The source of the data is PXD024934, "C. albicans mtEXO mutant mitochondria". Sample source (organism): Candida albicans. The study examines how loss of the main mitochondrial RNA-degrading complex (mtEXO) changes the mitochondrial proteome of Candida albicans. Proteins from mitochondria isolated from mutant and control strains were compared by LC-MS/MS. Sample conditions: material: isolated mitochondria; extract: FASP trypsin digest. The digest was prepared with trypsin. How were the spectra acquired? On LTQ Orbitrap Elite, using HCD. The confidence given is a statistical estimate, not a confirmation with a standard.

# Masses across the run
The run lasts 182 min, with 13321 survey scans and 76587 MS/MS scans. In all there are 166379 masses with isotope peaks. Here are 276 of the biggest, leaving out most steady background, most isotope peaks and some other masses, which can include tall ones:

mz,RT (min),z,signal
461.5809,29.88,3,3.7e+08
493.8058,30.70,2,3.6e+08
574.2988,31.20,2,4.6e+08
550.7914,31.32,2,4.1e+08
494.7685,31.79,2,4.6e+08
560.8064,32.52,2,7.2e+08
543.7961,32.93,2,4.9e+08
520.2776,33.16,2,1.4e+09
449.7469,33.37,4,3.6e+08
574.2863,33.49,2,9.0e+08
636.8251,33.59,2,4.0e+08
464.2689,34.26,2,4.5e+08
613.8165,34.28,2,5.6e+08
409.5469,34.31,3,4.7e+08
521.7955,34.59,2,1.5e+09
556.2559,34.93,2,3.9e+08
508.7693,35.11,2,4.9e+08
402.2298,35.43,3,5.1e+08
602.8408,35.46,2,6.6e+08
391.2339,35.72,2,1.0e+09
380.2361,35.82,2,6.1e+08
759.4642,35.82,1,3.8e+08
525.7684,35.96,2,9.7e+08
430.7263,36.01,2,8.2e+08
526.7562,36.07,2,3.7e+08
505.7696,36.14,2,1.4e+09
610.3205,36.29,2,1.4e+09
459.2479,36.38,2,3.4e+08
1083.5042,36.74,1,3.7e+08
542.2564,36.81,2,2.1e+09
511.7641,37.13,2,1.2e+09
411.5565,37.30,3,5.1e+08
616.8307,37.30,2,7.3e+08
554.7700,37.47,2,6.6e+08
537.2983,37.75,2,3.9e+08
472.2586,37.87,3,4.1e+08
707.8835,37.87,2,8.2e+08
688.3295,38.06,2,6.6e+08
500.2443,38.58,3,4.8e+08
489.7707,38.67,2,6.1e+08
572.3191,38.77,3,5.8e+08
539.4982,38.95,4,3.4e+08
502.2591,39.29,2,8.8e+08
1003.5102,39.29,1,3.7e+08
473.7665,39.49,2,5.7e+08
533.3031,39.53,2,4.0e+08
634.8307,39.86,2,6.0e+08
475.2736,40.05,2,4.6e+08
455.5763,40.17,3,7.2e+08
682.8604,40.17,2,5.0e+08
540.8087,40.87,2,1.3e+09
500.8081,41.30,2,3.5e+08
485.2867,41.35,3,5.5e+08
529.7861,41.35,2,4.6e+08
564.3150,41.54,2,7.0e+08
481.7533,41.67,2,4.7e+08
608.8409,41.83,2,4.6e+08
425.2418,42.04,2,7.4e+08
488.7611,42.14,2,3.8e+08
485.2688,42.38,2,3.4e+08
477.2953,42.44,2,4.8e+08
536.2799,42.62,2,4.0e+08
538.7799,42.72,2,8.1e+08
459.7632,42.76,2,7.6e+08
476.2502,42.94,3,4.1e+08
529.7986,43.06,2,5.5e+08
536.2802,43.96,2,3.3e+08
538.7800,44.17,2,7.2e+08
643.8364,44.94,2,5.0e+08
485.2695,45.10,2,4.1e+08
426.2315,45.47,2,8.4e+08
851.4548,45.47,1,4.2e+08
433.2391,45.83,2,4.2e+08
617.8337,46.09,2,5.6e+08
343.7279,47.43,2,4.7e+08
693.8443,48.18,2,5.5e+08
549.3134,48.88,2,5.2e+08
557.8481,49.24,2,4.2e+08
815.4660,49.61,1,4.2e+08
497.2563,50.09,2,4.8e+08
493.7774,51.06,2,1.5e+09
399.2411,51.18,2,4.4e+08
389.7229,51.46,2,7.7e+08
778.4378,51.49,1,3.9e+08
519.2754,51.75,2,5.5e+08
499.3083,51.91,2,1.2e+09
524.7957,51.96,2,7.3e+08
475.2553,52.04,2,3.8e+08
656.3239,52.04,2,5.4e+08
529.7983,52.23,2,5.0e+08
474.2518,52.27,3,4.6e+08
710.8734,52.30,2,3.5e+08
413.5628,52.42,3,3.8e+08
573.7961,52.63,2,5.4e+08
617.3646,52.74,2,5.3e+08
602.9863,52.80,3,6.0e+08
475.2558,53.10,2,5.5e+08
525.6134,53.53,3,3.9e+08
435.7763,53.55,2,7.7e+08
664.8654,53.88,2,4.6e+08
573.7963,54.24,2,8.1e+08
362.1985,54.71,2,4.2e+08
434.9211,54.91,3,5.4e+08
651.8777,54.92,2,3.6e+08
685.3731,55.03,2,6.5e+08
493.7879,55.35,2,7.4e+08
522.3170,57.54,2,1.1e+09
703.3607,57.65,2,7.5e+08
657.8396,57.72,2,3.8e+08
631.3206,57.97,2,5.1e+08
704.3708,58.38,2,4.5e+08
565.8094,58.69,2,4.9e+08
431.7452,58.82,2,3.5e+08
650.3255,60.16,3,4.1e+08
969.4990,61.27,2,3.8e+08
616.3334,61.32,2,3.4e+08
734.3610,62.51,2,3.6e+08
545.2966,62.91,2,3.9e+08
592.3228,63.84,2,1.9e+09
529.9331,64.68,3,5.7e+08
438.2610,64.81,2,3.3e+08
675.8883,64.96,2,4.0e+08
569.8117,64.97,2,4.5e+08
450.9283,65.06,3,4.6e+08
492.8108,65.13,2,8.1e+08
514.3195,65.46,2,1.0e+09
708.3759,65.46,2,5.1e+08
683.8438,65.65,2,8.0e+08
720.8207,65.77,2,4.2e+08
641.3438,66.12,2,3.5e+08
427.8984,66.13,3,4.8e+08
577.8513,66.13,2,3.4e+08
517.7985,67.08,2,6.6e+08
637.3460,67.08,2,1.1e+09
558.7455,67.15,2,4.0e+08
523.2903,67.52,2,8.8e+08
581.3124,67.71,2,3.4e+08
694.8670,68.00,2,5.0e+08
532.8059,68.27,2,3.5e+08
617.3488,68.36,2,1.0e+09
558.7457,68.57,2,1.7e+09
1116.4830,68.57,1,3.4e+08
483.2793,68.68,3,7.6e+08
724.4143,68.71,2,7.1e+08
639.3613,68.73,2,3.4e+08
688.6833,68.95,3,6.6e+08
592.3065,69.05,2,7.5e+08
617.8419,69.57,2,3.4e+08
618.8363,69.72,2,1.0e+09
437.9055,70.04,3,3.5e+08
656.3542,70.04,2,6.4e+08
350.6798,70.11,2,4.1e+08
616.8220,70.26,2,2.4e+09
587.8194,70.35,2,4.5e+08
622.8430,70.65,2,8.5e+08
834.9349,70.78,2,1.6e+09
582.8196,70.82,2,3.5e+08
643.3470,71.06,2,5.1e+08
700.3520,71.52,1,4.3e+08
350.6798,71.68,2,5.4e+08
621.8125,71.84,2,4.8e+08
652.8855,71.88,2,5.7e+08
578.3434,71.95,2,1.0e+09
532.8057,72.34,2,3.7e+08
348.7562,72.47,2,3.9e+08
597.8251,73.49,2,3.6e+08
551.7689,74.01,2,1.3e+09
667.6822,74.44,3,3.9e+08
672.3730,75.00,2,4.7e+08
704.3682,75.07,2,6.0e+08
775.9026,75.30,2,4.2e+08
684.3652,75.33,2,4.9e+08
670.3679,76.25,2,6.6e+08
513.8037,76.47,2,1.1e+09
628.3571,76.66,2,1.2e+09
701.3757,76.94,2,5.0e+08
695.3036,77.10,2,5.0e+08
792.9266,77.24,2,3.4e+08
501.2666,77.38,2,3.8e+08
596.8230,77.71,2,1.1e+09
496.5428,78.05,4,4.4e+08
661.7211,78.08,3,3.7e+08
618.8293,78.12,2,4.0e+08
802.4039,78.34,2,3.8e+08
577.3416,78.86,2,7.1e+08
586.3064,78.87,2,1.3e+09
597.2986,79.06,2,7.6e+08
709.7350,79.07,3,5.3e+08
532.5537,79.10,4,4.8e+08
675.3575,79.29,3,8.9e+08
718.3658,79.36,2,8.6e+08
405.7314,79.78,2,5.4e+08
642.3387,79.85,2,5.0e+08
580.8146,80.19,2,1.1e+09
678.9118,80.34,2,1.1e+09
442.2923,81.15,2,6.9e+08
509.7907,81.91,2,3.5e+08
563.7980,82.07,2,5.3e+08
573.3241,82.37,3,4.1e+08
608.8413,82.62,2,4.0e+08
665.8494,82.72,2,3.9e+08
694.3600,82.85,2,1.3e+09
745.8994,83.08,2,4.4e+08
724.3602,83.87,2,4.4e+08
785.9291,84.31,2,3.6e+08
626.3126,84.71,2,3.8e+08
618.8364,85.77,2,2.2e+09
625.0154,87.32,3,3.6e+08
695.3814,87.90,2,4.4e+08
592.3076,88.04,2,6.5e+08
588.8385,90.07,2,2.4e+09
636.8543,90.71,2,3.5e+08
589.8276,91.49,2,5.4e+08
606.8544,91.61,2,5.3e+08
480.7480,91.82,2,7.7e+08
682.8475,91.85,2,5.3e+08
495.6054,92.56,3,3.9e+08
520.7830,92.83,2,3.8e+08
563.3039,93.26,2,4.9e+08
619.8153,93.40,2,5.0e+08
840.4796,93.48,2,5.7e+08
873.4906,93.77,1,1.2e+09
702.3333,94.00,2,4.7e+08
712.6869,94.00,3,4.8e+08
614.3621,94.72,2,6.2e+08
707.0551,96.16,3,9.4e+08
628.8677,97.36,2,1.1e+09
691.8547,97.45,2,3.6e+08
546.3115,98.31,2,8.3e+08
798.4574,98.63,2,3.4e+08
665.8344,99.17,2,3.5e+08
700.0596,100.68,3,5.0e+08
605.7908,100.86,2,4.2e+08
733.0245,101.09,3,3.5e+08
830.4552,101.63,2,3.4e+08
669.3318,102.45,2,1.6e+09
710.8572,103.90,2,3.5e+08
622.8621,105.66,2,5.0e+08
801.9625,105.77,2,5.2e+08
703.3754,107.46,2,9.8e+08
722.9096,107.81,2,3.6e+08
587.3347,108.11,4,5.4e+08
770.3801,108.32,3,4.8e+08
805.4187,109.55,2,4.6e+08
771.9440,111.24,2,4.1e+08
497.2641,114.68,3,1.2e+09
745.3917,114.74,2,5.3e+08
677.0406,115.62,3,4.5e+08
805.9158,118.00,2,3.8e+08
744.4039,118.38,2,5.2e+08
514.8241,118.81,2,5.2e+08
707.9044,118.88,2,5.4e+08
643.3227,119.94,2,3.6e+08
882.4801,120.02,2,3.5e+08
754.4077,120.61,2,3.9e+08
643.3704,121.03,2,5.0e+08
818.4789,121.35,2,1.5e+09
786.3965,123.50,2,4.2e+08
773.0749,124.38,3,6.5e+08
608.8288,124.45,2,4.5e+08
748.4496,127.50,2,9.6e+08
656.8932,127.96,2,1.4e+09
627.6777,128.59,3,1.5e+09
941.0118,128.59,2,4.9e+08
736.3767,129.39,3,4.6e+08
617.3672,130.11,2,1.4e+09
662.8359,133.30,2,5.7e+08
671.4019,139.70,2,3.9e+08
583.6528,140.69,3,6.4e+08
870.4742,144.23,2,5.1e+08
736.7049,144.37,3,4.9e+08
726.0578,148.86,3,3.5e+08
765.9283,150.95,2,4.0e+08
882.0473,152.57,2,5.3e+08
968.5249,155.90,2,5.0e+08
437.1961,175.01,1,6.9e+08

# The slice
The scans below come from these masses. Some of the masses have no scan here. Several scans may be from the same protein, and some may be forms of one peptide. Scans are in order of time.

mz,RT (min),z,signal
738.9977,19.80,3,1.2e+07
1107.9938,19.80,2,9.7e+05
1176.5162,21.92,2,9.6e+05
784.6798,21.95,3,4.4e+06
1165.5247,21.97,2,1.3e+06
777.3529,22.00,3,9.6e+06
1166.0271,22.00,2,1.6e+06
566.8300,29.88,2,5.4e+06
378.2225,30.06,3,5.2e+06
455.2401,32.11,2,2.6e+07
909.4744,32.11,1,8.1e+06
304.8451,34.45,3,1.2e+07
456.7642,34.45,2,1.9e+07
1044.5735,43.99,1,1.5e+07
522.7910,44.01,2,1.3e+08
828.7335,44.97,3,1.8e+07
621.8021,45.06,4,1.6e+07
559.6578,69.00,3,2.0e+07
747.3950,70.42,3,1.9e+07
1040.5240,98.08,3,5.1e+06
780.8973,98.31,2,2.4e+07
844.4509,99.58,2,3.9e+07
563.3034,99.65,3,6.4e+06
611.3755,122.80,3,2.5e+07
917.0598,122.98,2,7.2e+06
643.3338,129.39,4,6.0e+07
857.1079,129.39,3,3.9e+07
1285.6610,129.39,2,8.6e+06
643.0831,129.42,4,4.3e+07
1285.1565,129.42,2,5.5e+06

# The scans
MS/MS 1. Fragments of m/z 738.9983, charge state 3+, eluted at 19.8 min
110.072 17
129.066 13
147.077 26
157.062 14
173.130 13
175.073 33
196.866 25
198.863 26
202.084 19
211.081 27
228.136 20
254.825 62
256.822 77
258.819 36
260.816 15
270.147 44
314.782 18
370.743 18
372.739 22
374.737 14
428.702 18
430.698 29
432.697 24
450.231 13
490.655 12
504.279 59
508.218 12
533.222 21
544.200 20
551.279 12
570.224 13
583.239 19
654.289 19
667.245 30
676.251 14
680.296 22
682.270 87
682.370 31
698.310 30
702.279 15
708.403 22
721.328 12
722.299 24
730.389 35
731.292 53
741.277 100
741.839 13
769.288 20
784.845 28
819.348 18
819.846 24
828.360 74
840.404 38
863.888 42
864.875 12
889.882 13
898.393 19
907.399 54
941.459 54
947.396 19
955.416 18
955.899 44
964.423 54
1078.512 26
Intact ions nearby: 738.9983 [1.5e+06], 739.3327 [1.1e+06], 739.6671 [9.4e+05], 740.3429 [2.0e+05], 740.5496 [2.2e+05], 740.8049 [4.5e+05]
Ranked matches: {"SSINSASSSDSNHTSTTTTSSR": "high, 99%"}
Annotation: immonium H at 110.072 | a2 at 147.077 | b2-18 at 157.062 | b2 at 175.073 | b3-18 at 270.147 | y4 at 450.231 | y5 at 551.279 | y15^2 at 784.845 | y16-18^2 at 819.348 | y16-17^2 at 819.846 | y16^2 at 828.360 | y8 at 840.404 | y17^2 at 863.888 | y18-18^2 at 898.393 | y18^2 at 907.399 | y9 at 941.459 | y19-18^2 at 955.416 | y19-17^2 at 955.899 | y19^2 at 964.423 | y10 at 1078.512

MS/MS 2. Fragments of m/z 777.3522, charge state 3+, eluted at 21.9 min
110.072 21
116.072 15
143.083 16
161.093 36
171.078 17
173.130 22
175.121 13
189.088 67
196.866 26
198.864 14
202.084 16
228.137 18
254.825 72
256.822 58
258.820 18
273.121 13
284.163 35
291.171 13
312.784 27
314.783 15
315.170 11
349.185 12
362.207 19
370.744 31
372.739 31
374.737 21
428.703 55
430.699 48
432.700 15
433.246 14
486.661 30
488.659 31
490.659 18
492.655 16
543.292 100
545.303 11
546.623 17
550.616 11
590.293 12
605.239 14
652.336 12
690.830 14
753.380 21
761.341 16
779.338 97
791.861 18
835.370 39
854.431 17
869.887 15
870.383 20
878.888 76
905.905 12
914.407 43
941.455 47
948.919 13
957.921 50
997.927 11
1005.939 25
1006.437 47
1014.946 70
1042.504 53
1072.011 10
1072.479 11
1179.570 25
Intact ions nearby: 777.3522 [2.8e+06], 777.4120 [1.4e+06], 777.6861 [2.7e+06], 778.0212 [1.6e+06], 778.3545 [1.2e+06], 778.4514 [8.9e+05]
Ranked matches: {"TSINSASSSDSNHTSTTTTTSSR": "high, 99%"}
Annotation: immonium H at 110.072 | a2 at 161.093 | b2-18 at 171.078 | y1 at 175.121 | b2 at 189.088 | internal-NS at 202.084 | internal-IN at 228.137 | internal-NSA at 273.121 | b3-18 at 284.163 | internal-SIN at 315.170 | y3 at 349.185 | y11^2 at 590.293 | y6 at 652.336 | y13^2 at 690.830 | y7 at 753.380 | y15^2 at 791.861 | b9 at 835.370 | y8 at 854.431 | y17-18^2 at 869.887 | y17-17^2 at 870.383 | y17^2 at 878.888 | y18-17^2 at 905.905 | y18^2 at 914.407 | y9 at 941.455 | y19-18^2 at 948.919 | y19^2 at 957.921 | y20-18^2 at 1005.939 | y20-17^2 at 1006.437 | y20^2 at 1014.946 | y10 at 1042.504 | y11 at 1179.570

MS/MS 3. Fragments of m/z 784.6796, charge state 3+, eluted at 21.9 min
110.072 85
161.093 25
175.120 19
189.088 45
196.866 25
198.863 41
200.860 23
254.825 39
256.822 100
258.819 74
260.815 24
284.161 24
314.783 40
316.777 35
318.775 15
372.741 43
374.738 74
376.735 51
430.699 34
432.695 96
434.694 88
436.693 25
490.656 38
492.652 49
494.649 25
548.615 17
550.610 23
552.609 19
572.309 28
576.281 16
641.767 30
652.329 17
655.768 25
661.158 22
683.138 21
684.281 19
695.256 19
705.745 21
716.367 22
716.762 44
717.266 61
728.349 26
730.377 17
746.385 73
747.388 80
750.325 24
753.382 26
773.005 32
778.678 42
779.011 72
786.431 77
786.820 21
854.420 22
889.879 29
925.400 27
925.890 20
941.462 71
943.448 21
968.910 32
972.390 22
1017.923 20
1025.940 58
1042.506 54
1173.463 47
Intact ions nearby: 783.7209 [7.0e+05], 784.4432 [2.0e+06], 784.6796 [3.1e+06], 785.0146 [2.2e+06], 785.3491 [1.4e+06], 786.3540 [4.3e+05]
Against scan 2, this peptide measures about 21.98 Da heavier. Recurring here: that scan's b2, y1, y6, y7, y8, y9 and y10. Moved by the same mass, divided by the ion's charge: that scan's y17^2 to 889.879, y18^2 to 925.400, y19^2 to 968.910, y20^2 to 1025.940.
Ranked matches: {"TSINSASSSDSNHTSTTTTTSSR + a sodium ion in place of a proton (+21.982 Da) (site open)": "fairly high, 90%"}
Annotation: immonium H at 110.072 | a2 at 161.093 | y1 at 175.120 | b2 at 189.088 | b3-18 at 284.161 | y6 at 652.329 | b13^2 at 655.768 | y14-18^2 at 750.325 | y7 at 753.382 | precursor-18^3 at 778.678 | precursor-17^3 at 779.011 | y8 at 854.420 | y17^2 at 889.879 | y18^2 at 925.400 | y9 at 941.462 | y19^2 at 968.910 | b10 at 972.390 | y20^2 at 1025.940 | y10 at 1042.506 | b12 at 1173.463

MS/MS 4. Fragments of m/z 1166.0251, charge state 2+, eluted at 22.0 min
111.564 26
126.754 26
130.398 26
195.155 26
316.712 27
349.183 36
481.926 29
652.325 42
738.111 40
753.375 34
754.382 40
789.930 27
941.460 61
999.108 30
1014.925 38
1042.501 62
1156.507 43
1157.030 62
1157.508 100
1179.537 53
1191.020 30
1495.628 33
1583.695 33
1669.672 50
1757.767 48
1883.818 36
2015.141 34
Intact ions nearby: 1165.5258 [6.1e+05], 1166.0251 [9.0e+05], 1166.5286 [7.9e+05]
Ranked matches: {"TSINSASSSDSNHTSTTTTTSSR picked at isotope +1": "medium, 70%", "TSINSASSSDSN(deam)HTSTTTTTSSR": "very low, 20%"}
Annotation for the first candidate: y3 at 349.183 | y6 at 652.325 | y7 at 753.375 | y7 13C at 754.382 | y9 at 941.460 | y20^2 at 1014.925 | y10 at 1042.501 | precursor-18^2 at 1156.507

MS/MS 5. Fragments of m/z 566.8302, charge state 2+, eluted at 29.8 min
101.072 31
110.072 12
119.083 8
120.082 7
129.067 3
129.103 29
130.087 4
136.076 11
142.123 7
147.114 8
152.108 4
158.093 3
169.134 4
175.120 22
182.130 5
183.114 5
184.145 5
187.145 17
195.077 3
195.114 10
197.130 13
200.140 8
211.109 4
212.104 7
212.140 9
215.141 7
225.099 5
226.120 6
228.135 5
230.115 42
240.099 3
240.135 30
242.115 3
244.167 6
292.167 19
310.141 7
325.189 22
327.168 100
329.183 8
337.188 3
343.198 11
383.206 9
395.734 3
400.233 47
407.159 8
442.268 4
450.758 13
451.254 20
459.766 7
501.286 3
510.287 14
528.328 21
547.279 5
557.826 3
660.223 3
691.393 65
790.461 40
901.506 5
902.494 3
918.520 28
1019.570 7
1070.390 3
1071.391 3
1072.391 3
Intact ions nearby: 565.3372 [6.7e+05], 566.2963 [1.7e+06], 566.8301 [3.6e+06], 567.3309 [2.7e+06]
Ranked matches: {"LTQVYKPQR": "high, 99%"}
Annotation: immonium Q at 101.072 | immonium Y at 136.076 | y1-17 at 158.093 | y1 at 175.120 | a2 at 187.145 | b2-18 at 197.130 | internal-QV-28 at 200.140 | internal-TQ-18 at 212.104 | b2 at 215.141 | internal-PQ at 226.120 | internal-QV at 228.135 | internal-TQ at 230.115 | internal-YK at 292.167 | b3-18 at 325.189 | internal-TQV at 329.183 | b3 at 343.198 | y3-17 at 383.206 | y6^2 at 395.734 | y3 at 400.233 | b4 at 442.268 | y7-17^2 at 451.254 | y7^2 at 459.766 | y8-18^2 at 501.286 | y8^2 at 510.287 | y4 at 528.328 | precursor-18^2 at 557.826 | y5 at 691.393 | y6 at 790.461 | y7 at 918.520 | y8 at 1019.570

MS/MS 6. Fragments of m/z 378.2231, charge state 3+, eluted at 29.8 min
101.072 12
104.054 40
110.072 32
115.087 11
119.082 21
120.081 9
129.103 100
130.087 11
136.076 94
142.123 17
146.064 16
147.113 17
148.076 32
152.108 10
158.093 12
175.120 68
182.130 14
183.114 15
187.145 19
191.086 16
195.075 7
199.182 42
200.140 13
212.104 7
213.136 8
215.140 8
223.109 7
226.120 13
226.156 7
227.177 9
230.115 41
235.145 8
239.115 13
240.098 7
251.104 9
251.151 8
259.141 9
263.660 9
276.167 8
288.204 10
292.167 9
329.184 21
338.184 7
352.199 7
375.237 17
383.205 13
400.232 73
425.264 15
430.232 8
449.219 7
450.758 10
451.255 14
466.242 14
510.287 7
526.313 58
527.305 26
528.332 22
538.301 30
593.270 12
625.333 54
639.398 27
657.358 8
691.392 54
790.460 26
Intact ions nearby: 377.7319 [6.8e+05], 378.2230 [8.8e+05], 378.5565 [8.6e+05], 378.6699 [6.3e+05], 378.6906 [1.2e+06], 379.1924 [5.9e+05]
The same neutral mass as scan 5, at another charge and at about the same time. The peaks in common include that scan's b2, y1, y3, y4, y5, y6 and y8^2.
Ranked matches: {"LTQVYKPQR": "high, 99%"}
Annotation: immonium Q at 101.072 | immonium Y at 136.076 | y1-17 at 158.093 | y1 at 175.120 | a2 at 187.145 | b2 at 215.140 | internal-TQV at 329.184 | y3-17 at 383.205 | y3 at 400.232 | y7-17^2 at 451.255 | y8^2 at 510.287 | y4 at 528.332 | y5 at 691.392 | y6 at 790.460

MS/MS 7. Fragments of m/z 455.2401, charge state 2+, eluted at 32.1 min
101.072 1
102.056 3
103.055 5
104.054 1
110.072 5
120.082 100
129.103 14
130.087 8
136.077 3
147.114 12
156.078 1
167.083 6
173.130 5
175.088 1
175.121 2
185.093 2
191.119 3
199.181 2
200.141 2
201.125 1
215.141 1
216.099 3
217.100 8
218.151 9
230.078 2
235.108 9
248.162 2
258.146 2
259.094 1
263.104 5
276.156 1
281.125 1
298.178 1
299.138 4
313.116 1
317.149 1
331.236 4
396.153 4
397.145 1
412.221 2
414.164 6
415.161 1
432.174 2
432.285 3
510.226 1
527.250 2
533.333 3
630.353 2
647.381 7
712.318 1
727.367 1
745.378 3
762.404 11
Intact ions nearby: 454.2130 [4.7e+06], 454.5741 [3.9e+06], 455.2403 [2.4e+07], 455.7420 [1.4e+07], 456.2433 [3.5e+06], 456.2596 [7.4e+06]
Ranked matches: {"FDNTTIAK": "high, 99%"}
Annotation: immonium F at 120.082 | y1-18 at 129.103 | y1-17 at 130.087 | y1 at 147.114 | y2-18 at 200.141 | y2-17 at 201.125 | internal-TI at 215.141 | internal-NT at 216.099 | y2 at 218.151 | internal-DN at 230.078 | a2 at 235.108 | b2 at 263.104 | internal-NTT-18 at 299.138 | internal-NTT at 317.149 | y3 at 331.236 | internal-DNTT at 432.174 | y4 at 432.285 | y5 at 533.333 | y6-17 at 630.353 | y6 at 647.381 | y7-17 at 745.378 | y7 at 762.404

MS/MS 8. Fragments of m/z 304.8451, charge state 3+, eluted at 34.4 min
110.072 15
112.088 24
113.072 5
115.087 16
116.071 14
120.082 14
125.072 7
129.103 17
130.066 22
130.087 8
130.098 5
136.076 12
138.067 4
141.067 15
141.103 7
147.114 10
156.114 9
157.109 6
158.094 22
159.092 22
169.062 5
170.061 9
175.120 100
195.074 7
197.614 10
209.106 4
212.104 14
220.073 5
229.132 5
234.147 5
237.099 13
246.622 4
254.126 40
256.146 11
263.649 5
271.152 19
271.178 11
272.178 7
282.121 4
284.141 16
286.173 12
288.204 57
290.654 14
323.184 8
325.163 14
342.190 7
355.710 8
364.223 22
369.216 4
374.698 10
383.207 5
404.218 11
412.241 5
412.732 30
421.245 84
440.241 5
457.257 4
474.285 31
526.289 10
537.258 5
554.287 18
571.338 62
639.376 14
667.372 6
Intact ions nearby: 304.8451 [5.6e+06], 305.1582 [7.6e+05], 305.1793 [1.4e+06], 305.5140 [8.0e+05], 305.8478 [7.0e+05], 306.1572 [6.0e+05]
Ranked matches: {"ANRPWLR": "high, 99%"}
Annotation: immonium R-17 at 112.088 | y1-18 at 157.109 | a2 at 158.094 | immonium W at 159.092 | b2-17 at 169.062 | y1 at 175.120 | y3-17^2 at 229.132 | internal-PW-28 at 256.146 | internal-NR at 271.152 | y2-17 at 271.178 | internal-PW at 284.141 | y4^2 at 286.173 | y2 at 288.204 | b3-17 at 325.163 | b3 at 342.190 | y5-17^2 at 355.710 | y5^2 at 364.223 | y6-17^2 at 412.732 | y6^2 at 421.245 | internal-RPW at 440.241 | y3-17 at 457.257 | y3 at 474.285 | internal-NRPW at 554.287 | y4 at 571.338

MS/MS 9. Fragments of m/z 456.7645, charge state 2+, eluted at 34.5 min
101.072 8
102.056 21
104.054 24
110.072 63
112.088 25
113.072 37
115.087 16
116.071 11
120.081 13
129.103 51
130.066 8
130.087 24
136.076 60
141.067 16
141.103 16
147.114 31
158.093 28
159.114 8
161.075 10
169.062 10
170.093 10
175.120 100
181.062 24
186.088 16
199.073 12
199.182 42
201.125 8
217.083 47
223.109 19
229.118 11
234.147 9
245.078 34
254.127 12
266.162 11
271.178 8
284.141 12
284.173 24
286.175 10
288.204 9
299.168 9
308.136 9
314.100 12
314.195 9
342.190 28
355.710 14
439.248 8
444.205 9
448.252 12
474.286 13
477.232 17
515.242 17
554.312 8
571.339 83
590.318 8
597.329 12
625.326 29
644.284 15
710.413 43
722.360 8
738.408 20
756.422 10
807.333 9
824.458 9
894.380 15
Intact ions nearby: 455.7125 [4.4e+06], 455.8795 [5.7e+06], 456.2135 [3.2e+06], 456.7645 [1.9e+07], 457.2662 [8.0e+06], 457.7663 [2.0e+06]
Same neutral mass as scan 8, at another charge and at about the same time. Shared peaks include that scan's b3, y1, y2, y3, y4 and y4^2.
Ranked matches: {"ANRPWLR": "high, 99%"}
Annotation: immonium R-17 at 112.088 | a2 at 158.093 | b2-17 at 169.062 | y1 at 175.120 | b2 at 186.088 | y2-17 at 271.178 | y4^2 at 286.175 | y2 at 288.204 | a3 at 314.195 | b3 at 342.190 | y5-17^2 at 355.710 | b4 at 439.248 | precursor-17^2 at 448.252 | y3 at 474.286 | y4-17 at 554.312 | y4 at 571.339 | a5 at 597.329 | b5 at 625.326 | y5-17 at 710.413 | b6 at 738.408 | y6-17 at 824.458
Probably mixed in: LIDESYEAC(cam)HK (3+, m/z 455.55): y1 at 147.114 | y2 at 284.173 | y3 at 444.205 | y4 at 515.242 | y5 at 644.284 | y7 at 894.380

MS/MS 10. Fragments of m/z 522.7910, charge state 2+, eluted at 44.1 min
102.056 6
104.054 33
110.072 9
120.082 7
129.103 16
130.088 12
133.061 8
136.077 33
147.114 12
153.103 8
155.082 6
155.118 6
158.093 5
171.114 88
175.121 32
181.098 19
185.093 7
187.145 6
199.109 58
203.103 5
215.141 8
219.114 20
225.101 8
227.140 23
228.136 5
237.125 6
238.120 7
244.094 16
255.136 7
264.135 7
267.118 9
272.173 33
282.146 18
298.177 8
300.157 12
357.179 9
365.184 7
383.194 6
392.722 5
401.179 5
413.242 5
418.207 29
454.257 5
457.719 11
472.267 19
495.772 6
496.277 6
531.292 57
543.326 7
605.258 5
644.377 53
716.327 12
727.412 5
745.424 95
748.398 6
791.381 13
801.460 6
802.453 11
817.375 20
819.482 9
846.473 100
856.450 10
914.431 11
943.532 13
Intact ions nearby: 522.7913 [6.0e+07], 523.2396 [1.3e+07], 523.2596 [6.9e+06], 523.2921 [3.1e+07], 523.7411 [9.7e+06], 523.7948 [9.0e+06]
Ranked matches: {"TPTTLINER": "high, 99%"}
Annotation: immonium E at 102.056 | y1-17 at 158.093 | a2 at 171.114 | y1 at 175.121 | b2-18 at 181.098 | internal-TT-18 at 185.093 | internal-TL-28 at 187.145 | b2 at 199.109 | internal-TT at 203.103 | internal-TL at 215.141 | internal-IN at 228.136 | internal-NE at 244.094 | b3-18 at 282.146 | b3 at 300.157 | internal-INE at 357.179 | b4-18 at 383.194 | y3-17 at 401.179 | internal-PTTL at 413.242 | y3 at 418.207 | y8^2 at 472.267 | b5-18 at 496.277 | y4 at 531.292 | y5 at 644.377 | y6-18 at 727.412 | y6 at 745.424 | y7 at 846.473 | y8 at 943.532

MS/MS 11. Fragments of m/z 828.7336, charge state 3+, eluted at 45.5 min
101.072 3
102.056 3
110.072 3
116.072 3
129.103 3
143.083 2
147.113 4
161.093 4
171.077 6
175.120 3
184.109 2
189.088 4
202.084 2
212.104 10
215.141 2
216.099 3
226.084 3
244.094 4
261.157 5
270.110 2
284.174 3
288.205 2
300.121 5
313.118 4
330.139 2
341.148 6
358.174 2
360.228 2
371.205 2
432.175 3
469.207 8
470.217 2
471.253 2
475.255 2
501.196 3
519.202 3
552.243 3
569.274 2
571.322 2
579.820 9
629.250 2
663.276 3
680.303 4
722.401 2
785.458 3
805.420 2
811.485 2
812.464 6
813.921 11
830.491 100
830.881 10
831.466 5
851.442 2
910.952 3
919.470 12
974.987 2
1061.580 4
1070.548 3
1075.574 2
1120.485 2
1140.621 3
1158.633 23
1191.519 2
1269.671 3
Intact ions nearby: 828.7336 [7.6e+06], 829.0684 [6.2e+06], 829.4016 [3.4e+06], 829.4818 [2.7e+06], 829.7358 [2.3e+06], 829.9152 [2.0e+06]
Ranked matches: {"STENSQPNPNEQPPLEHTLSHK": "high, 99%"}
Annotation: immonium Q at 101.072 | immonium E at 102.056 | immonium H at 110.072 | y1-18 at 129.103 | y1 at 147.113 | a2 at 161.093 | b2-18 at 171.077 | b2 at 189.088 | y2 at 284.174 | b3-18 at 300.121 | internal-PNE at 341.148 | y3 at 371.205 | b4 at 432.175 | internal-PNEQ at 469.207 | b5-18 at 501.196 | b5 at 519.202 | internal-PNPNE at 552.243 | y10^2 at 579.820 | internal-PNPNEQ at 680.303 | y6 at 722.401 | y14^2 at 813.921 | y7 at 851.442 | y16-17^2 at 910.952 | y16^2 at 919.470 | y17-17^2 at 974.987 | y9 at 1061.580 | y10-18 at 1140.621 | y10 at 1158.633 | y11-17 at 1269.671

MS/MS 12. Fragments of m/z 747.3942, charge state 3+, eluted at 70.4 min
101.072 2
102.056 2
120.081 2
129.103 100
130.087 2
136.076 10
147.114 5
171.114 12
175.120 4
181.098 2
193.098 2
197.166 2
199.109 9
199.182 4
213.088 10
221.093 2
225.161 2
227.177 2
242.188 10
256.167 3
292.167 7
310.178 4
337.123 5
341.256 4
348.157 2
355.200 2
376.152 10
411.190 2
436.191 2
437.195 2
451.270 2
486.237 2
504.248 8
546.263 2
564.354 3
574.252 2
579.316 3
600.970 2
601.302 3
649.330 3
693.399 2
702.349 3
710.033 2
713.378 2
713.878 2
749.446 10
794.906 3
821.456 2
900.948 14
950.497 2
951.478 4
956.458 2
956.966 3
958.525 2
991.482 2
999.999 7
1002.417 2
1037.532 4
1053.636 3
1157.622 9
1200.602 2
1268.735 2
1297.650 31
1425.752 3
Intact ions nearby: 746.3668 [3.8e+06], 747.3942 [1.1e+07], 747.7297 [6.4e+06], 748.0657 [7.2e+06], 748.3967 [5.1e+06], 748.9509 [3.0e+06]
Ranked matches: {"LKPTPDYKPYSEQELYIR": "high, 99%"}
Annotation: immonium Q at 101.072 | immonium E at 102.056 | immonium Y at 136.076 | y1 at 175.120 | b2-17 at 225.161 | b2 at 242.188 | internal-PYS at 348.157 | internal-PDY at 376.152 | internal-PTPD at 411.190 | y3 at 451.270 | internal-PDYK at 504.248 | y4 at 564.354 | internal-PTPDY at 574.252 | internal-PDYKP at 601.302 | y10^2 at 649.330 | y5 at 693.399 | internal-PTPDYK at 702.349 | y11^2 at 713.378 | y11^2 13C at 713.878 | y12^2 at 794.906 | y6 at 821.456 | y14^2 at 900.948 | y7 at 950.497 | y15^2 at 951.478 | y16-17^2 at 991.482 | y16^2 at 999.999 | y8 at 1037.532 | y9 at 1200.602 | y10 at 1297.650 | y11 at 1425.752

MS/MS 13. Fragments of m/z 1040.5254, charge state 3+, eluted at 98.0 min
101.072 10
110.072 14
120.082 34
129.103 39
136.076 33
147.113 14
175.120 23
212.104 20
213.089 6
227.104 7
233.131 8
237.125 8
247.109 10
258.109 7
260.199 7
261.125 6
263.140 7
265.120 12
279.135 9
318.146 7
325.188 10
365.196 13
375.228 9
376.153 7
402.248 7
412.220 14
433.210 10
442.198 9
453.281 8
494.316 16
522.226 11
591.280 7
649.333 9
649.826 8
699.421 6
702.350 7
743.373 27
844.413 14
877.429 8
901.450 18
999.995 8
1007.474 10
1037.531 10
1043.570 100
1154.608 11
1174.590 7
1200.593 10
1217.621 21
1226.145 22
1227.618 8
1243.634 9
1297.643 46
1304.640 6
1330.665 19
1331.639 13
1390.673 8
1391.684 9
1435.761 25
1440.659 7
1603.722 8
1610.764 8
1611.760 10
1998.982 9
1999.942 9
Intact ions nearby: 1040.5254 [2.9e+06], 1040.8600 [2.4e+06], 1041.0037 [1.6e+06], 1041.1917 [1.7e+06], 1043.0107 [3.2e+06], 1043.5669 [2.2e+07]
Compared with scan 12, the neutral mass is about 879.39 Da heavier. Shared peaks include scan 12's y1, y8, y9, y10, y10^2 and y16^2.
Ranked matches: {"YTEQFPNLKPTPDYKPYSEQELYIR": "fairly high, 90%"}
Annotation: immonium Q at 101.072 | immonium F at 120.082 | immonium Y at 136.076 | y1 at 175.120 | a2 at 237.125 | b2-18 at 247.109 | b2 at 265.120 | internal-PNL at 325.188 | b3-18 at 376.153 | internal-PNLK at 453.281 | b4 at 522.226 | y10^2 at 649.333 | internal-PTPDYK at 702.350 | y16^2 at 999.995 | y8 at 1037.531 | y9 at 1200.593 | y20-17^2 at 1217.621 | y20^2 at 1226.145 | y10 at 1297.643 | y16 at 1998.982

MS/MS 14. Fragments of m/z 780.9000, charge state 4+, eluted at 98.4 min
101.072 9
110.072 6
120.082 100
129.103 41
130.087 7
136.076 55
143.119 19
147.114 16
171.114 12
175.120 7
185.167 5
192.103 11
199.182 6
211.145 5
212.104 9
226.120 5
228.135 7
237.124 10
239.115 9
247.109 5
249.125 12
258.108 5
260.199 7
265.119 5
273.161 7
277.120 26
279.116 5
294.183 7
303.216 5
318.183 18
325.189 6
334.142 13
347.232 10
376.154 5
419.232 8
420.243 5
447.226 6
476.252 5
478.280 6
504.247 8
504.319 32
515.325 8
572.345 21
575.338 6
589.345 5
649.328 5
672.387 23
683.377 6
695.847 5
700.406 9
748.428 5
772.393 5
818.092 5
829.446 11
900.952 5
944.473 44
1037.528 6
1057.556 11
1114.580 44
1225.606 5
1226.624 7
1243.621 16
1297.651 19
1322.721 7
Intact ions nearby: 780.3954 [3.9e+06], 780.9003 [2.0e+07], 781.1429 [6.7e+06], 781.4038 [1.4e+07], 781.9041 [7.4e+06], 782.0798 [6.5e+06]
Ranked matches: {"YTEQFPNLKPTPDYKPYSEQELYIR picked at isotope +1": "low, 50%", "YTEQFPN(deam)LKPTPDYKPYSEQELYIR": "very low, 10%"}
Annotation for the first candidate: immonium Q at 101.072 | immonium F at 120.082 | immonium Y at 136.076 | y1 at 175.120 | a2 at 237.124 | b2-18 at 247.109 | b2 at 265.119 | internal-PNL at 325.189 | b3-18 at 376.154 | internal-KPYS at 476.252 | internal-PDYK at 504.247 | y10^2 at 649.328 | y14^2 at 900.952 | y8 at 1037.528 | y10 at 1297.651

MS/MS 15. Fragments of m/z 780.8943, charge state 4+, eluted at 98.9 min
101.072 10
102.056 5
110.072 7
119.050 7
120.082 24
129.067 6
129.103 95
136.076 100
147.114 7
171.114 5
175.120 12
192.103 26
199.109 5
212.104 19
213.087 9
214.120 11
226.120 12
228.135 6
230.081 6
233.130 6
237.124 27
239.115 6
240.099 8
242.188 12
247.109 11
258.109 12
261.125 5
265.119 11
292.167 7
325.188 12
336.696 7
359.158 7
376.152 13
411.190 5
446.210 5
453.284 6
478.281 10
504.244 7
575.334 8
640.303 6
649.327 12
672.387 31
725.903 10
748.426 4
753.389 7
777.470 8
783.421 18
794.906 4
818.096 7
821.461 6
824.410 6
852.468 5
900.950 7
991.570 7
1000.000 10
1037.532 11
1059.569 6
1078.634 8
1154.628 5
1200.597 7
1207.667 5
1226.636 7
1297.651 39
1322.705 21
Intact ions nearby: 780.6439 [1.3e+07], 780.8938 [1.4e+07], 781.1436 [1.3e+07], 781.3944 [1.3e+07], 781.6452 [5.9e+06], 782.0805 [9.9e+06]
Ranked matches: {"YTEQFPNLKPTPDYKPYSEQELYIR picked at isotope +1": "medium, 80%", "YTEQFPN(deam)LKPTPDYKPYSEQELYIR": "very low, 10%"}
Annotation for the first candidate: immonium Q at 101.072 | immonium E at 102.056 | immonium F at 120.082 | immonium Y at 136.076 | y1 at 175.120 | a2 at 237.124 | b2-18 at 247.109 | b2 at 265.119 | internal-PNL at 325.188 | internal-TEQ at 359.158 | b3-18 at 376.152 | internal-PTPD at 411.190 | internal-PNLK at 453.284 | y10^2 at 649.327 | y12^2 at 794.906 | y6 at 821.461 | y14^2 at 900.950 | y16^2 at 1000.000 | y8 at 1037.532 | y9 at 1200.597 | y10 at 1297.651

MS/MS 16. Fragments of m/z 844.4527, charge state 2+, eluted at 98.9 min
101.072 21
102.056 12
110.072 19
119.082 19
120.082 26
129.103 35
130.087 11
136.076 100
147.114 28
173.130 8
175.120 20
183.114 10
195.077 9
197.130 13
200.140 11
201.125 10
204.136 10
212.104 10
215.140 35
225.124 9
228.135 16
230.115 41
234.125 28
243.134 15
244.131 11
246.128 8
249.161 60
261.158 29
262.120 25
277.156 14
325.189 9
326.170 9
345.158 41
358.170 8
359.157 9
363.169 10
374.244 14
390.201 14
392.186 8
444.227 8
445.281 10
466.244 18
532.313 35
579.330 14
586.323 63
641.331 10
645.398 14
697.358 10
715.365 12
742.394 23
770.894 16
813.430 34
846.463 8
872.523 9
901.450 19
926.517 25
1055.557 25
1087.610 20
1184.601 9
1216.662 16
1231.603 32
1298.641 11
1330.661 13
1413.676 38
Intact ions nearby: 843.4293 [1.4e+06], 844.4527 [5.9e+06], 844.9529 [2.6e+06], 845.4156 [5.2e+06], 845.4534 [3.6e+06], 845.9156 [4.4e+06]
Ranked matches: {"ELTQESQNLISALNK": "high, 99%"}
Annotation: immonium Q at 101.072 | a1 at 102.056 | y1-18 at 129.103 | y1-17 at 130.087 | y1 at 147.114 | a2 at 215.140 | b2-18 at 225.124 | b2 at 243.134 | y2-17 at 244.131 | y2 at 261.158 | b3-18 at 326.170 | internal-TQE at 359.157 | y3 at 374.244 | y4 at 445.281 | y5 at 532.313 | y6 at 645.398 | y8 at 872.523 | y10 at 1087.610 | y11 at 1216.662
Probably mixed in: YIDNEELAYIYQR (2+, m/z 845.41): y1 at 175.120 | b2 at 277.156 | b3 at 392.186 | y3 at 466.244 | y4 at 579.330 | y5 at 742.394 | y6 at 813.430 | y7 at 926.517 | y8 at 1055.557 | y9 at 1184.601 | y10 at 1298.641 | y11 at 1413.676

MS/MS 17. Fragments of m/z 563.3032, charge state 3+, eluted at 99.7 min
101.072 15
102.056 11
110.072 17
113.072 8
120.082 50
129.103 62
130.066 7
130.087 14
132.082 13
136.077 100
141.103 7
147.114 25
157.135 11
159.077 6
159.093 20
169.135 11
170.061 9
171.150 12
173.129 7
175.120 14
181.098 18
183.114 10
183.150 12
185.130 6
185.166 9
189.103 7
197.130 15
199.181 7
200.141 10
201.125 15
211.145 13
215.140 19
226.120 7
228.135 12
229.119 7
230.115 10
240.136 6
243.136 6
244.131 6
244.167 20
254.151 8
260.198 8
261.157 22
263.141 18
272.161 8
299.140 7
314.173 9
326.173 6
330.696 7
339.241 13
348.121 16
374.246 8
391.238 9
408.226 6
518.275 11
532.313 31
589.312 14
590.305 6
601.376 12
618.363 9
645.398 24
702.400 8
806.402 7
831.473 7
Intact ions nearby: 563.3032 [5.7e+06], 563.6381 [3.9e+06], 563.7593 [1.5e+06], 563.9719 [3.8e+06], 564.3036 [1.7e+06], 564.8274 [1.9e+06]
The same neutral mass as scan 16, at another charge. The peaks in common include scan 16's b2, y1, y2, y3, y5 and y6.
Ranked matches: {"ELTQESQNLISALNK": "fairly high, 90%"}
Annotation: immonium Q at 101.072 | a1 at 102.056 | y1-18 at 129.103 | y1-17 at 130.087 | y1 at 147.114 | a2 at 215.140 | b2 at 243.136 | y2-17 at 244.131 | y2 at 261.157 | b3-18 at 326.173 | y3 at 374.246 | y5 at 532.313 | y6 at 645.398

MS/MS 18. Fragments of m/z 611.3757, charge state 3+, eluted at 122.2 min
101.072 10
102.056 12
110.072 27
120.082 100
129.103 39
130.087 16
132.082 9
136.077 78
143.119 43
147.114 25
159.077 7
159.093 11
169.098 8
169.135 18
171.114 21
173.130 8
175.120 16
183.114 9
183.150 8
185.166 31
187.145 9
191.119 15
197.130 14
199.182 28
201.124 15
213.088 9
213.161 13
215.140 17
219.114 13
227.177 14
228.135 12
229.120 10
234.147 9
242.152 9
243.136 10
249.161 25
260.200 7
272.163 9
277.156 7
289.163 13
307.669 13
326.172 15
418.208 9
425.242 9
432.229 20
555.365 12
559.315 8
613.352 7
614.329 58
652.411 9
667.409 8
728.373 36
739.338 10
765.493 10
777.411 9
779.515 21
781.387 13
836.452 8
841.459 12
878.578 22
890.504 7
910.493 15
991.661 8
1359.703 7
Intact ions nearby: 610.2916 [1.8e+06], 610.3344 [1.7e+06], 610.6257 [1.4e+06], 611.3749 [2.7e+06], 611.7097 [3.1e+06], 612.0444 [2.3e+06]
Ranked matches: {"IIKPDLVVLLNPVENR": "high, 99%"}
Annotation: immonium E at 102.056 | b3-18^2 at 169.135 | y1 at 175.120 | a2 at 199.182 | b2 at 227.177 | y2 at 289.163 | y5^2 at 307.669 | internal-PDL at 326.172 | y3 at 418.208 | internal-PDLV at 425.242 | y5 at 614.329 | y6 at 728.373 | b7 at 779.515 | y7 at 841.459 | b8 at 878.578 | b9 at 991.661

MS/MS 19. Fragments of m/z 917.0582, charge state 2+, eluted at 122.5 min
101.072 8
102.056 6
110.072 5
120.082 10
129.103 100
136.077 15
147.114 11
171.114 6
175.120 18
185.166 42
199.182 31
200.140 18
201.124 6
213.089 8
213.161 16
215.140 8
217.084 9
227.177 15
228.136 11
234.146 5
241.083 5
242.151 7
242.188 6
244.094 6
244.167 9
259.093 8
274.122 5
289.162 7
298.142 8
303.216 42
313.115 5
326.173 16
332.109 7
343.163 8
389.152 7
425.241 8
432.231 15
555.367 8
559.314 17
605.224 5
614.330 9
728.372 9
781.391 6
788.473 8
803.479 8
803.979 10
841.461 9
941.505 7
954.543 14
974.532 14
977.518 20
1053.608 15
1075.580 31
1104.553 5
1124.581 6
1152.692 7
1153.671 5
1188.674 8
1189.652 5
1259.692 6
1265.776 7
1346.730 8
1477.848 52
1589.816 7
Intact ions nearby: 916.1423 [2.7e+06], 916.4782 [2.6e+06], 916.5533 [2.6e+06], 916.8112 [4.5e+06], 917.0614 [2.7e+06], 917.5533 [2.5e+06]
Ranked matches: {"IIKPDLVVLLNPVENR picked at isotope +1": "high, 99%"}
Annotation: immonium E at 102.056 | y1 at 175.120 | a2 at 199.182 | b2 at 227.177 | y2 at 289.162 | internal-PDL at 326.173 | internal-VEN at 343.163 | internal-PDLV at 425.241 | y5 at 614.330 | y6 at 728.372 | y14^2 at 803.479 | y14^2 13C at 803.979 | y7 at 841.461 | y8 at 954.543 | y9 at 1053.608 | y10 at 1152.692 | y11 at 1265.776 | y13 at 1477.848

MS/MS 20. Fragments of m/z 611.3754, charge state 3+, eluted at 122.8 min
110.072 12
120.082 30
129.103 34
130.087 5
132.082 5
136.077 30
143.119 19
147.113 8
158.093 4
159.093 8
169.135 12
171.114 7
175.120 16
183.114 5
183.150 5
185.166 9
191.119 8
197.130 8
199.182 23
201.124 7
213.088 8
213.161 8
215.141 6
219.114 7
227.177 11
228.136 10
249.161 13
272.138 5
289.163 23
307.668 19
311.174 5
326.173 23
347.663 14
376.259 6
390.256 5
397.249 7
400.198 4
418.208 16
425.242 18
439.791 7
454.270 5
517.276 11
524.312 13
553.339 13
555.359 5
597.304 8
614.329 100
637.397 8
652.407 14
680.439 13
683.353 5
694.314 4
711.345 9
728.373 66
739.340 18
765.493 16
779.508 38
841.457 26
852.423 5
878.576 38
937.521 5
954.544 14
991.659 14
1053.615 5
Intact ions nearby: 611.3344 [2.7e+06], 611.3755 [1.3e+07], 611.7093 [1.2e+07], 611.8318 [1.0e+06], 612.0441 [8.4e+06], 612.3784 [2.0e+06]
The same precursor as scan 18. The peaks in common include that scan's b9, y1, y2, y3, y5, y5^2, y6 and y7.
Ranked matches: {"IIKPDLVVLLNPVENR": "high, 99%"}
Annotation: y1-17 at 158.093 | b3-18^2 at 169.135 | y1 at 175.120 | internal-LV-28 at 185.166 | internal-PV at 197.130 | a2 at 199.182 | internal-PD at 213.088 | internal-LV at 213.161 | b2 at 227.177 | internal-LN at 228.136 | y2-17 at 272.138 | y2 at 289.163 | y5^2 at 307.668 | internal-NPV at 311.174 | internal-PDL at 326.173 | b7^2 at 390.256 | y3-18 at 400.198 | y3 at 418.208 | internal-PDLV at 425.242 | b8^2 at 439.791 | internal-IKPD at 454.270 | y4 at 517.276 | internal-PDLVV at 524.312 | y5-17 at 597.304 | y5 at 614.329 | internal-PDLVVL at 637.397 | b6 at 680.439 | y6-17 at 711.345 | y6 at 728.373 | b7 at 779.508 | y7 at 841.457 | b8 at 878.576 | y8-17 at 937.521 | y8 at 954.544 | b9 at 991.659 | y9 at 1053.615

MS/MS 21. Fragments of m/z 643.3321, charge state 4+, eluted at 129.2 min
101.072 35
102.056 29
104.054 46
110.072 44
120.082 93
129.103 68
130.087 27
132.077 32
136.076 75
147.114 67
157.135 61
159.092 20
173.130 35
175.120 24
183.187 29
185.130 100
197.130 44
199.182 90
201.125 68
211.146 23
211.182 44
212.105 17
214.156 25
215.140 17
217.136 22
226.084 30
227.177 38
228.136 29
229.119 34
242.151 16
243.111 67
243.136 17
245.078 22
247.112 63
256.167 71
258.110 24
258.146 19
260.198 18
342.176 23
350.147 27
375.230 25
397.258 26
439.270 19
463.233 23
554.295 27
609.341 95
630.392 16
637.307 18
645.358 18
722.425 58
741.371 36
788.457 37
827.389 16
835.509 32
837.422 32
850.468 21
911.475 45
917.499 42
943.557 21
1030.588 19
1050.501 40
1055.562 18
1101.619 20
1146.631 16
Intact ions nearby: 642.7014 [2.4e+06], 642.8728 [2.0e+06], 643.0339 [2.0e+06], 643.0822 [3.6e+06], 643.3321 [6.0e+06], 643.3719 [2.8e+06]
Ranked matches: {"QLDEELKDYLNQNMILPDHLK picked at isotope +1": "medium, 70%", "QLDEELKDYLN(deam)QNMILPDHLK": "very low, 5%", "Q(deam)LDEELKDYLNQNMILPDHLK": "very low, 5%"}
Annotation for the first candidate: a1 at 101.072 | immonium E at 102.056 | immonium M at 104.054 | immonium H at 110.072 | y1-18 at 129.103 | y1-17 at 130.087 | immonium Y at 136.076 | y1 at 147.114 | a2 at 214.156 | b2 at 242.151 | y2 at 260.198 | internal-PDH at 350.147 | y3 at 397.258 | internal-LPDH at 463.233 | y5 at 609.341 | y6 at 722.425 | y7 at 835.509

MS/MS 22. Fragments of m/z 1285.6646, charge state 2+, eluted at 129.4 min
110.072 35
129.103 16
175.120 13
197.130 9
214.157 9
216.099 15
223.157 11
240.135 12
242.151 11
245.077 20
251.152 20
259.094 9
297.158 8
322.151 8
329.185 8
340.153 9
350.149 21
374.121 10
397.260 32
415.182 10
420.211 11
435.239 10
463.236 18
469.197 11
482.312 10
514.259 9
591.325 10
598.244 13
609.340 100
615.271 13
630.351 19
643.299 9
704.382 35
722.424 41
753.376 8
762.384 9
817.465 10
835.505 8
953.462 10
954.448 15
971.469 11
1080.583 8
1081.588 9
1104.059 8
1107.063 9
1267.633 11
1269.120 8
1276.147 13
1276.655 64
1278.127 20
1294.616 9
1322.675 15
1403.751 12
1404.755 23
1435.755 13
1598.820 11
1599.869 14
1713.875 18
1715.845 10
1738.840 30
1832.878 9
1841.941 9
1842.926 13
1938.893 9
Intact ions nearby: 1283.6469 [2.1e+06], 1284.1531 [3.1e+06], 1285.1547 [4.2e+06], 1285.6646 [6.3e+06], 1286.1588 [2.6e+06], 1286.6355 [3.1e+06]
Ranked matches: {"QLDEELKDYLNQNMILPDHLK picked at isotope +1": "high, 99%"}
Annotation: immonium H at 110.072 | y1-18 at 129.103 | a2 at 214.157 | internal-HL-28 at 223.157 | b2 at 242.151 | internal-DE at 245.077 | internal-HL at 251.152 | internal-EE at 259.094 | a3 at 329.185 | b3-17 at 340.153 | internal-PDH at 350.149 | internal-DEE at 374.121 | y3 at 397.260 | b4-17 at 469.197 | y5-18 at 591.325 | b5-17 at 598.244 | y5 at 609.340 | b5 at 615.271 | y6 at 722.424 | y7 at 835.505 | b8-18 at 953.462 | b8-17 at 954.448 | b8 at 971.469 | y9 at 1080.583 | y9 13C at 1081.588 | y18^2 at 1107.063 | precursor-18^2 at 1276.147 | precursor-17^2 at 1276.655 | y11 at 1322.675 | y12 at 1435.755 | y13 at 1598.820 | y14 at 1713.875 | y15 at 1841.941

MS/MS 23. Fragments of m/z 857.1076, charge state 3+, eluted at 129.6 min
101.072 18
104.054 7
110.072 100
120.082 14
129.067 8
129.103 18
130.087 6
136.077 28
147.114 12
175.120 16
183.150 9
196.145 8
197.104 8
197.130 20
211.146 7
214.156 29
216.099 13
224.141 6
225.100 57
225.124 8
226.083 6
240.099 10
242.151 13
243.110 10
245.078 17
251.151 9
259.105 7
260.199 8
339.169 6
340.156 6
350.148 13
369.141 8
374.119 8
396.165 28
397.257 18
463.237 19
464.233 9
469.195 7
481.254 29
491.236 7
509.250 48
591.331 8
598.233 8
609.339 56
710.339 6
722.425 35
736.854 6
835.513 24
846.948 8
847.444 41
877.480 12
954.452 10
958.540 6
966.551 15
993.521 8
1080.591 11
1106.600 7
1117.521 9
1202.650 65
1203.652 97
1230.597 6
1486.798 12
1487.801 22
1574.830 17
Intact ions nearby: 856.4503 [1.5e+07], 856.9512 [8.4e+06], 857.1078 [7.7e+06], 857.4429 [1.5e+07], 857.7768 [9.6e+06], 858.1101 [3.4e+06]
Ranked matches: {"QLDEELKDYLNQNMILPDHLK": "fairly high, 90%"}
Annotation: a1 at 101.072 | immonium M at 104.054 | immonium H at 110.072 | y1-18 at 129.103 | y1-17 at 130.087 | immonium Y at 136.077 | y1 at 147.114 | a2 at 214.156 | b2-18 at 224.141 | b2-17 at 225.124 | b2 at 242.151 | y2 at 260.199 | b3-18 at 339.169 | b3-17 at 340.156 | internal-PDH at 350.148 | internal-DEE at 374.119 | y3 at 397.257 | b4-17 at 469.195 | y5-18 at 591.331 | b5-17 at 598.233 | y5 at 609.339 | b6-18 at 710.339 | y6 at 722.425 | b12-17^2 at 736.854 | y7 at 835.513 | b8-17 at 954.452 | y8 at 966.551 | y9 at 1080.591 | b9-17 at 1117.521 | b10-17 at 1230.597
Probably mixed in: HSGNIPLDEIFEIAR (2+, m/z 855.95): y1 at 175.120 | b2 at 225.100 | b4 at 396.165 | b5 at 509.250 | y7 at 877.480 | y10 at 1202.650 | y13 at 1486.798

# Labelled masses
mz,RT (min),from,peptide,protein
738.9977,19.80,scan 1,SSINSASSSDSNHTSTTTTSSR,Mitochondrial 37S ribosomal protein MRP4 (A0A1D8PQ89)
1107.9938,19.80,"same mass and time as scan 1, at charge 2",SSINSASSSDSNHTSTTTTSSR,Mitochondrial 37S ribosomal protein MRP4 (A0A1D8PQ89)
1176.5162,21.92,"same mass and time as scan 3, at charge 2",TSINSASSSDSNHTSTTTTTSSR with a sodium ion in place of a proton (+21.982 Da); the site is not settled,a variant or close relative of Mitochondrial 37S ribosomal protein MRP4 (A0A1D8PQ89)
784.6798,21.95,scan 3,TSINSASSSDSNHTSTTTTTSSR with a sodium ion in place of a proton (+21.982 Da) (unlocalised),a variant or close relative of Mitochondrial 37S ribosomal protein MRP4 (A0A1D8PQ89)
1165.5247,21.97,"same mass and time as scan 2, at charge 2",TSINSASSSDSNHTSTTTTTSSR,a variant or close relative of Mitochondrial 37S ribosomal protein MRP4 (A0A1D8PQ89)
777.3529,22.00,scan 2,TSINSASSSDSNHTSTTTTTSSR,a variant or close relative of Mitochondrial 37S ribosomal protein MRP4 (A0A1D8PQ89)
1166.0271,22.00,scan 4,TSINSASSSDSNHTSTTTTTSSR picked at isotope +1 (uncertain),a variant or close relative of Mitochondrial 37S ribosomal protein MRP4 (A0A1D8PQ89)
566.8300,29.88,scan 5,LTQVYKPQR,Mitochondrial 37S ribosomal protein MRP4 (A0A1D8PQ89)
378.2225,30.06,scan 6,LTQVYKPQR,Mitochondrial 37S ribosomal protein MRP4 (A0A1D8PQ89)
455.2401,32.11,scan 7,FDNTTIAK,Mitochondrial 37S ribosomal protein MRP4 (A0A1D8PQ89)
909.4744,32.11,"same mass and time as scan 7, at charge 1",FDNTTIAK,Mitochondrial 37S ribosomal protein MRP4 (A0A1D8PQ89)
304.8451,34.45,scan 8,ANRPWLR,Mitochondrial 37S ribosomal protein MRP4 (A0A1D8PQ89)
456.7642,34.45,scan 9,ANRPWLR,Mitochondrial 37S ribosomal protein MRP4 (A0A1D8PQ89)
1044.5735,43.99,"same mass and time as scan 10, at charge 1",TPTTLINER,Mitochondrial 37S ribosomal protein MRP4 (A0A1D8PQ89)
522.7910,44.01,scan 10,TPTTLINER,Mitochondrial 37S ribosomal protein MRP4 (A0A1D8PQ89)
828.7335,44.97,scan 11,STENSQPNPNEQPPLEHTLSHK,Mitochondrial 37S ribosomal protein MRP4 (A0A1D8PQ89)
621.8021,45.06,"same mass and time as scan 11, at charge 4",STENSQPNPNEQPPLEHTLSHK,Mitochondrial 37S ribosomal protein MRP4 (A0A1D8PQ89)
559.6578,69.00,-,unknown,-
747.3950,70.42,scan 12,LKPTPDYKPYSEQELYIR,Mitochondrial 37S ribosomal protein MRP4 (A0A1D8PQ89)
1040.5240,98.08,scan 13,YTEQFPNLKPTPDYKPYSEQELYIR,Mitochondrial 37S ribosomal protein MRP4 (A0A1D8PQ89)
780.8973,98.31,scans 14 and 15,YTEQFPNLKPTPDYKPYSEQELYIR picked at isotope +1 (uncertain),Mitochondrial 37S ribosomal protein MRP4 (A0A1D8PQ89)
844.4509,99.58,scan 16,ELTQESQNLISALNK,Mitochondrial 37S ribosomal protein MRP4 (A0A1D8PQ89)
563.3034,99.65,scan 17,ELTQESQNLISALNK,Mitochondrial 37S ribosomal protein MRP4 (A0A1D8PQ89)
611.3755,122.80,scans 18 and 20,IIKPDLVVLLNPVENR,a variant or close relative of Mitochondrial 37S ribosomal protein MRP4 (A0A1D8PQ89)
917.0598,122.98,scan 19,IIKPDLVVLLNPVENR picked at isotope +1,a variant or close relative of Mitochondrial 37S ribosomal protein MRP4 (A0A1D8PQ89)
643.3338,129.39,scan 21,QLDEELKDYLNQNMILPDHLK picked at isotope +1 (uncertain),Mitochondrial 37S ribosomal protein MRP4 (A0A1D8PQ89)
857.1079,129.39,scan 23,QLDEELKDYLNQNMILPDHLK,Mitochondrial 37S ribosomal protein MRP4 (A0A1D8PQ89)
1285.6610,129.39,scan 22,QLDEELKDYLNQNMILPDHLK picked at isotope +1,Mitochondrial 37S ribosomal protein MRP4 (A0A1D8PQ89)
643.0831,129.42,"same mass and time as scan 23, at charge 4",QLDEELKDYLNQNMILPDHLK,Mitochondrial 37S ribosomal protein MRP4 (A0A1D8PQ89)
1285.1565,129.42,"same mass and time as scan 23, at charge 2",QLDEELKDYLNQNMILPDHLK,Mitochondrial 37S ribosomal protein MRP4 (A0A1D8PQ89)

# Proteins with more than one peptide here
- Scans 1, 2, 3, 4, 5, 6, 7, 8, 9, 10, 11, 12, 13, 15, 16, 17, 18, 19, 20, 21, 22 and 23: 12 peptides of Mitochondrial 37S ribosomal protein MRP4 (CAALFM_C603730CA, A0A1D8PQ89) or of its close relatives. Scan 14 may belong here too.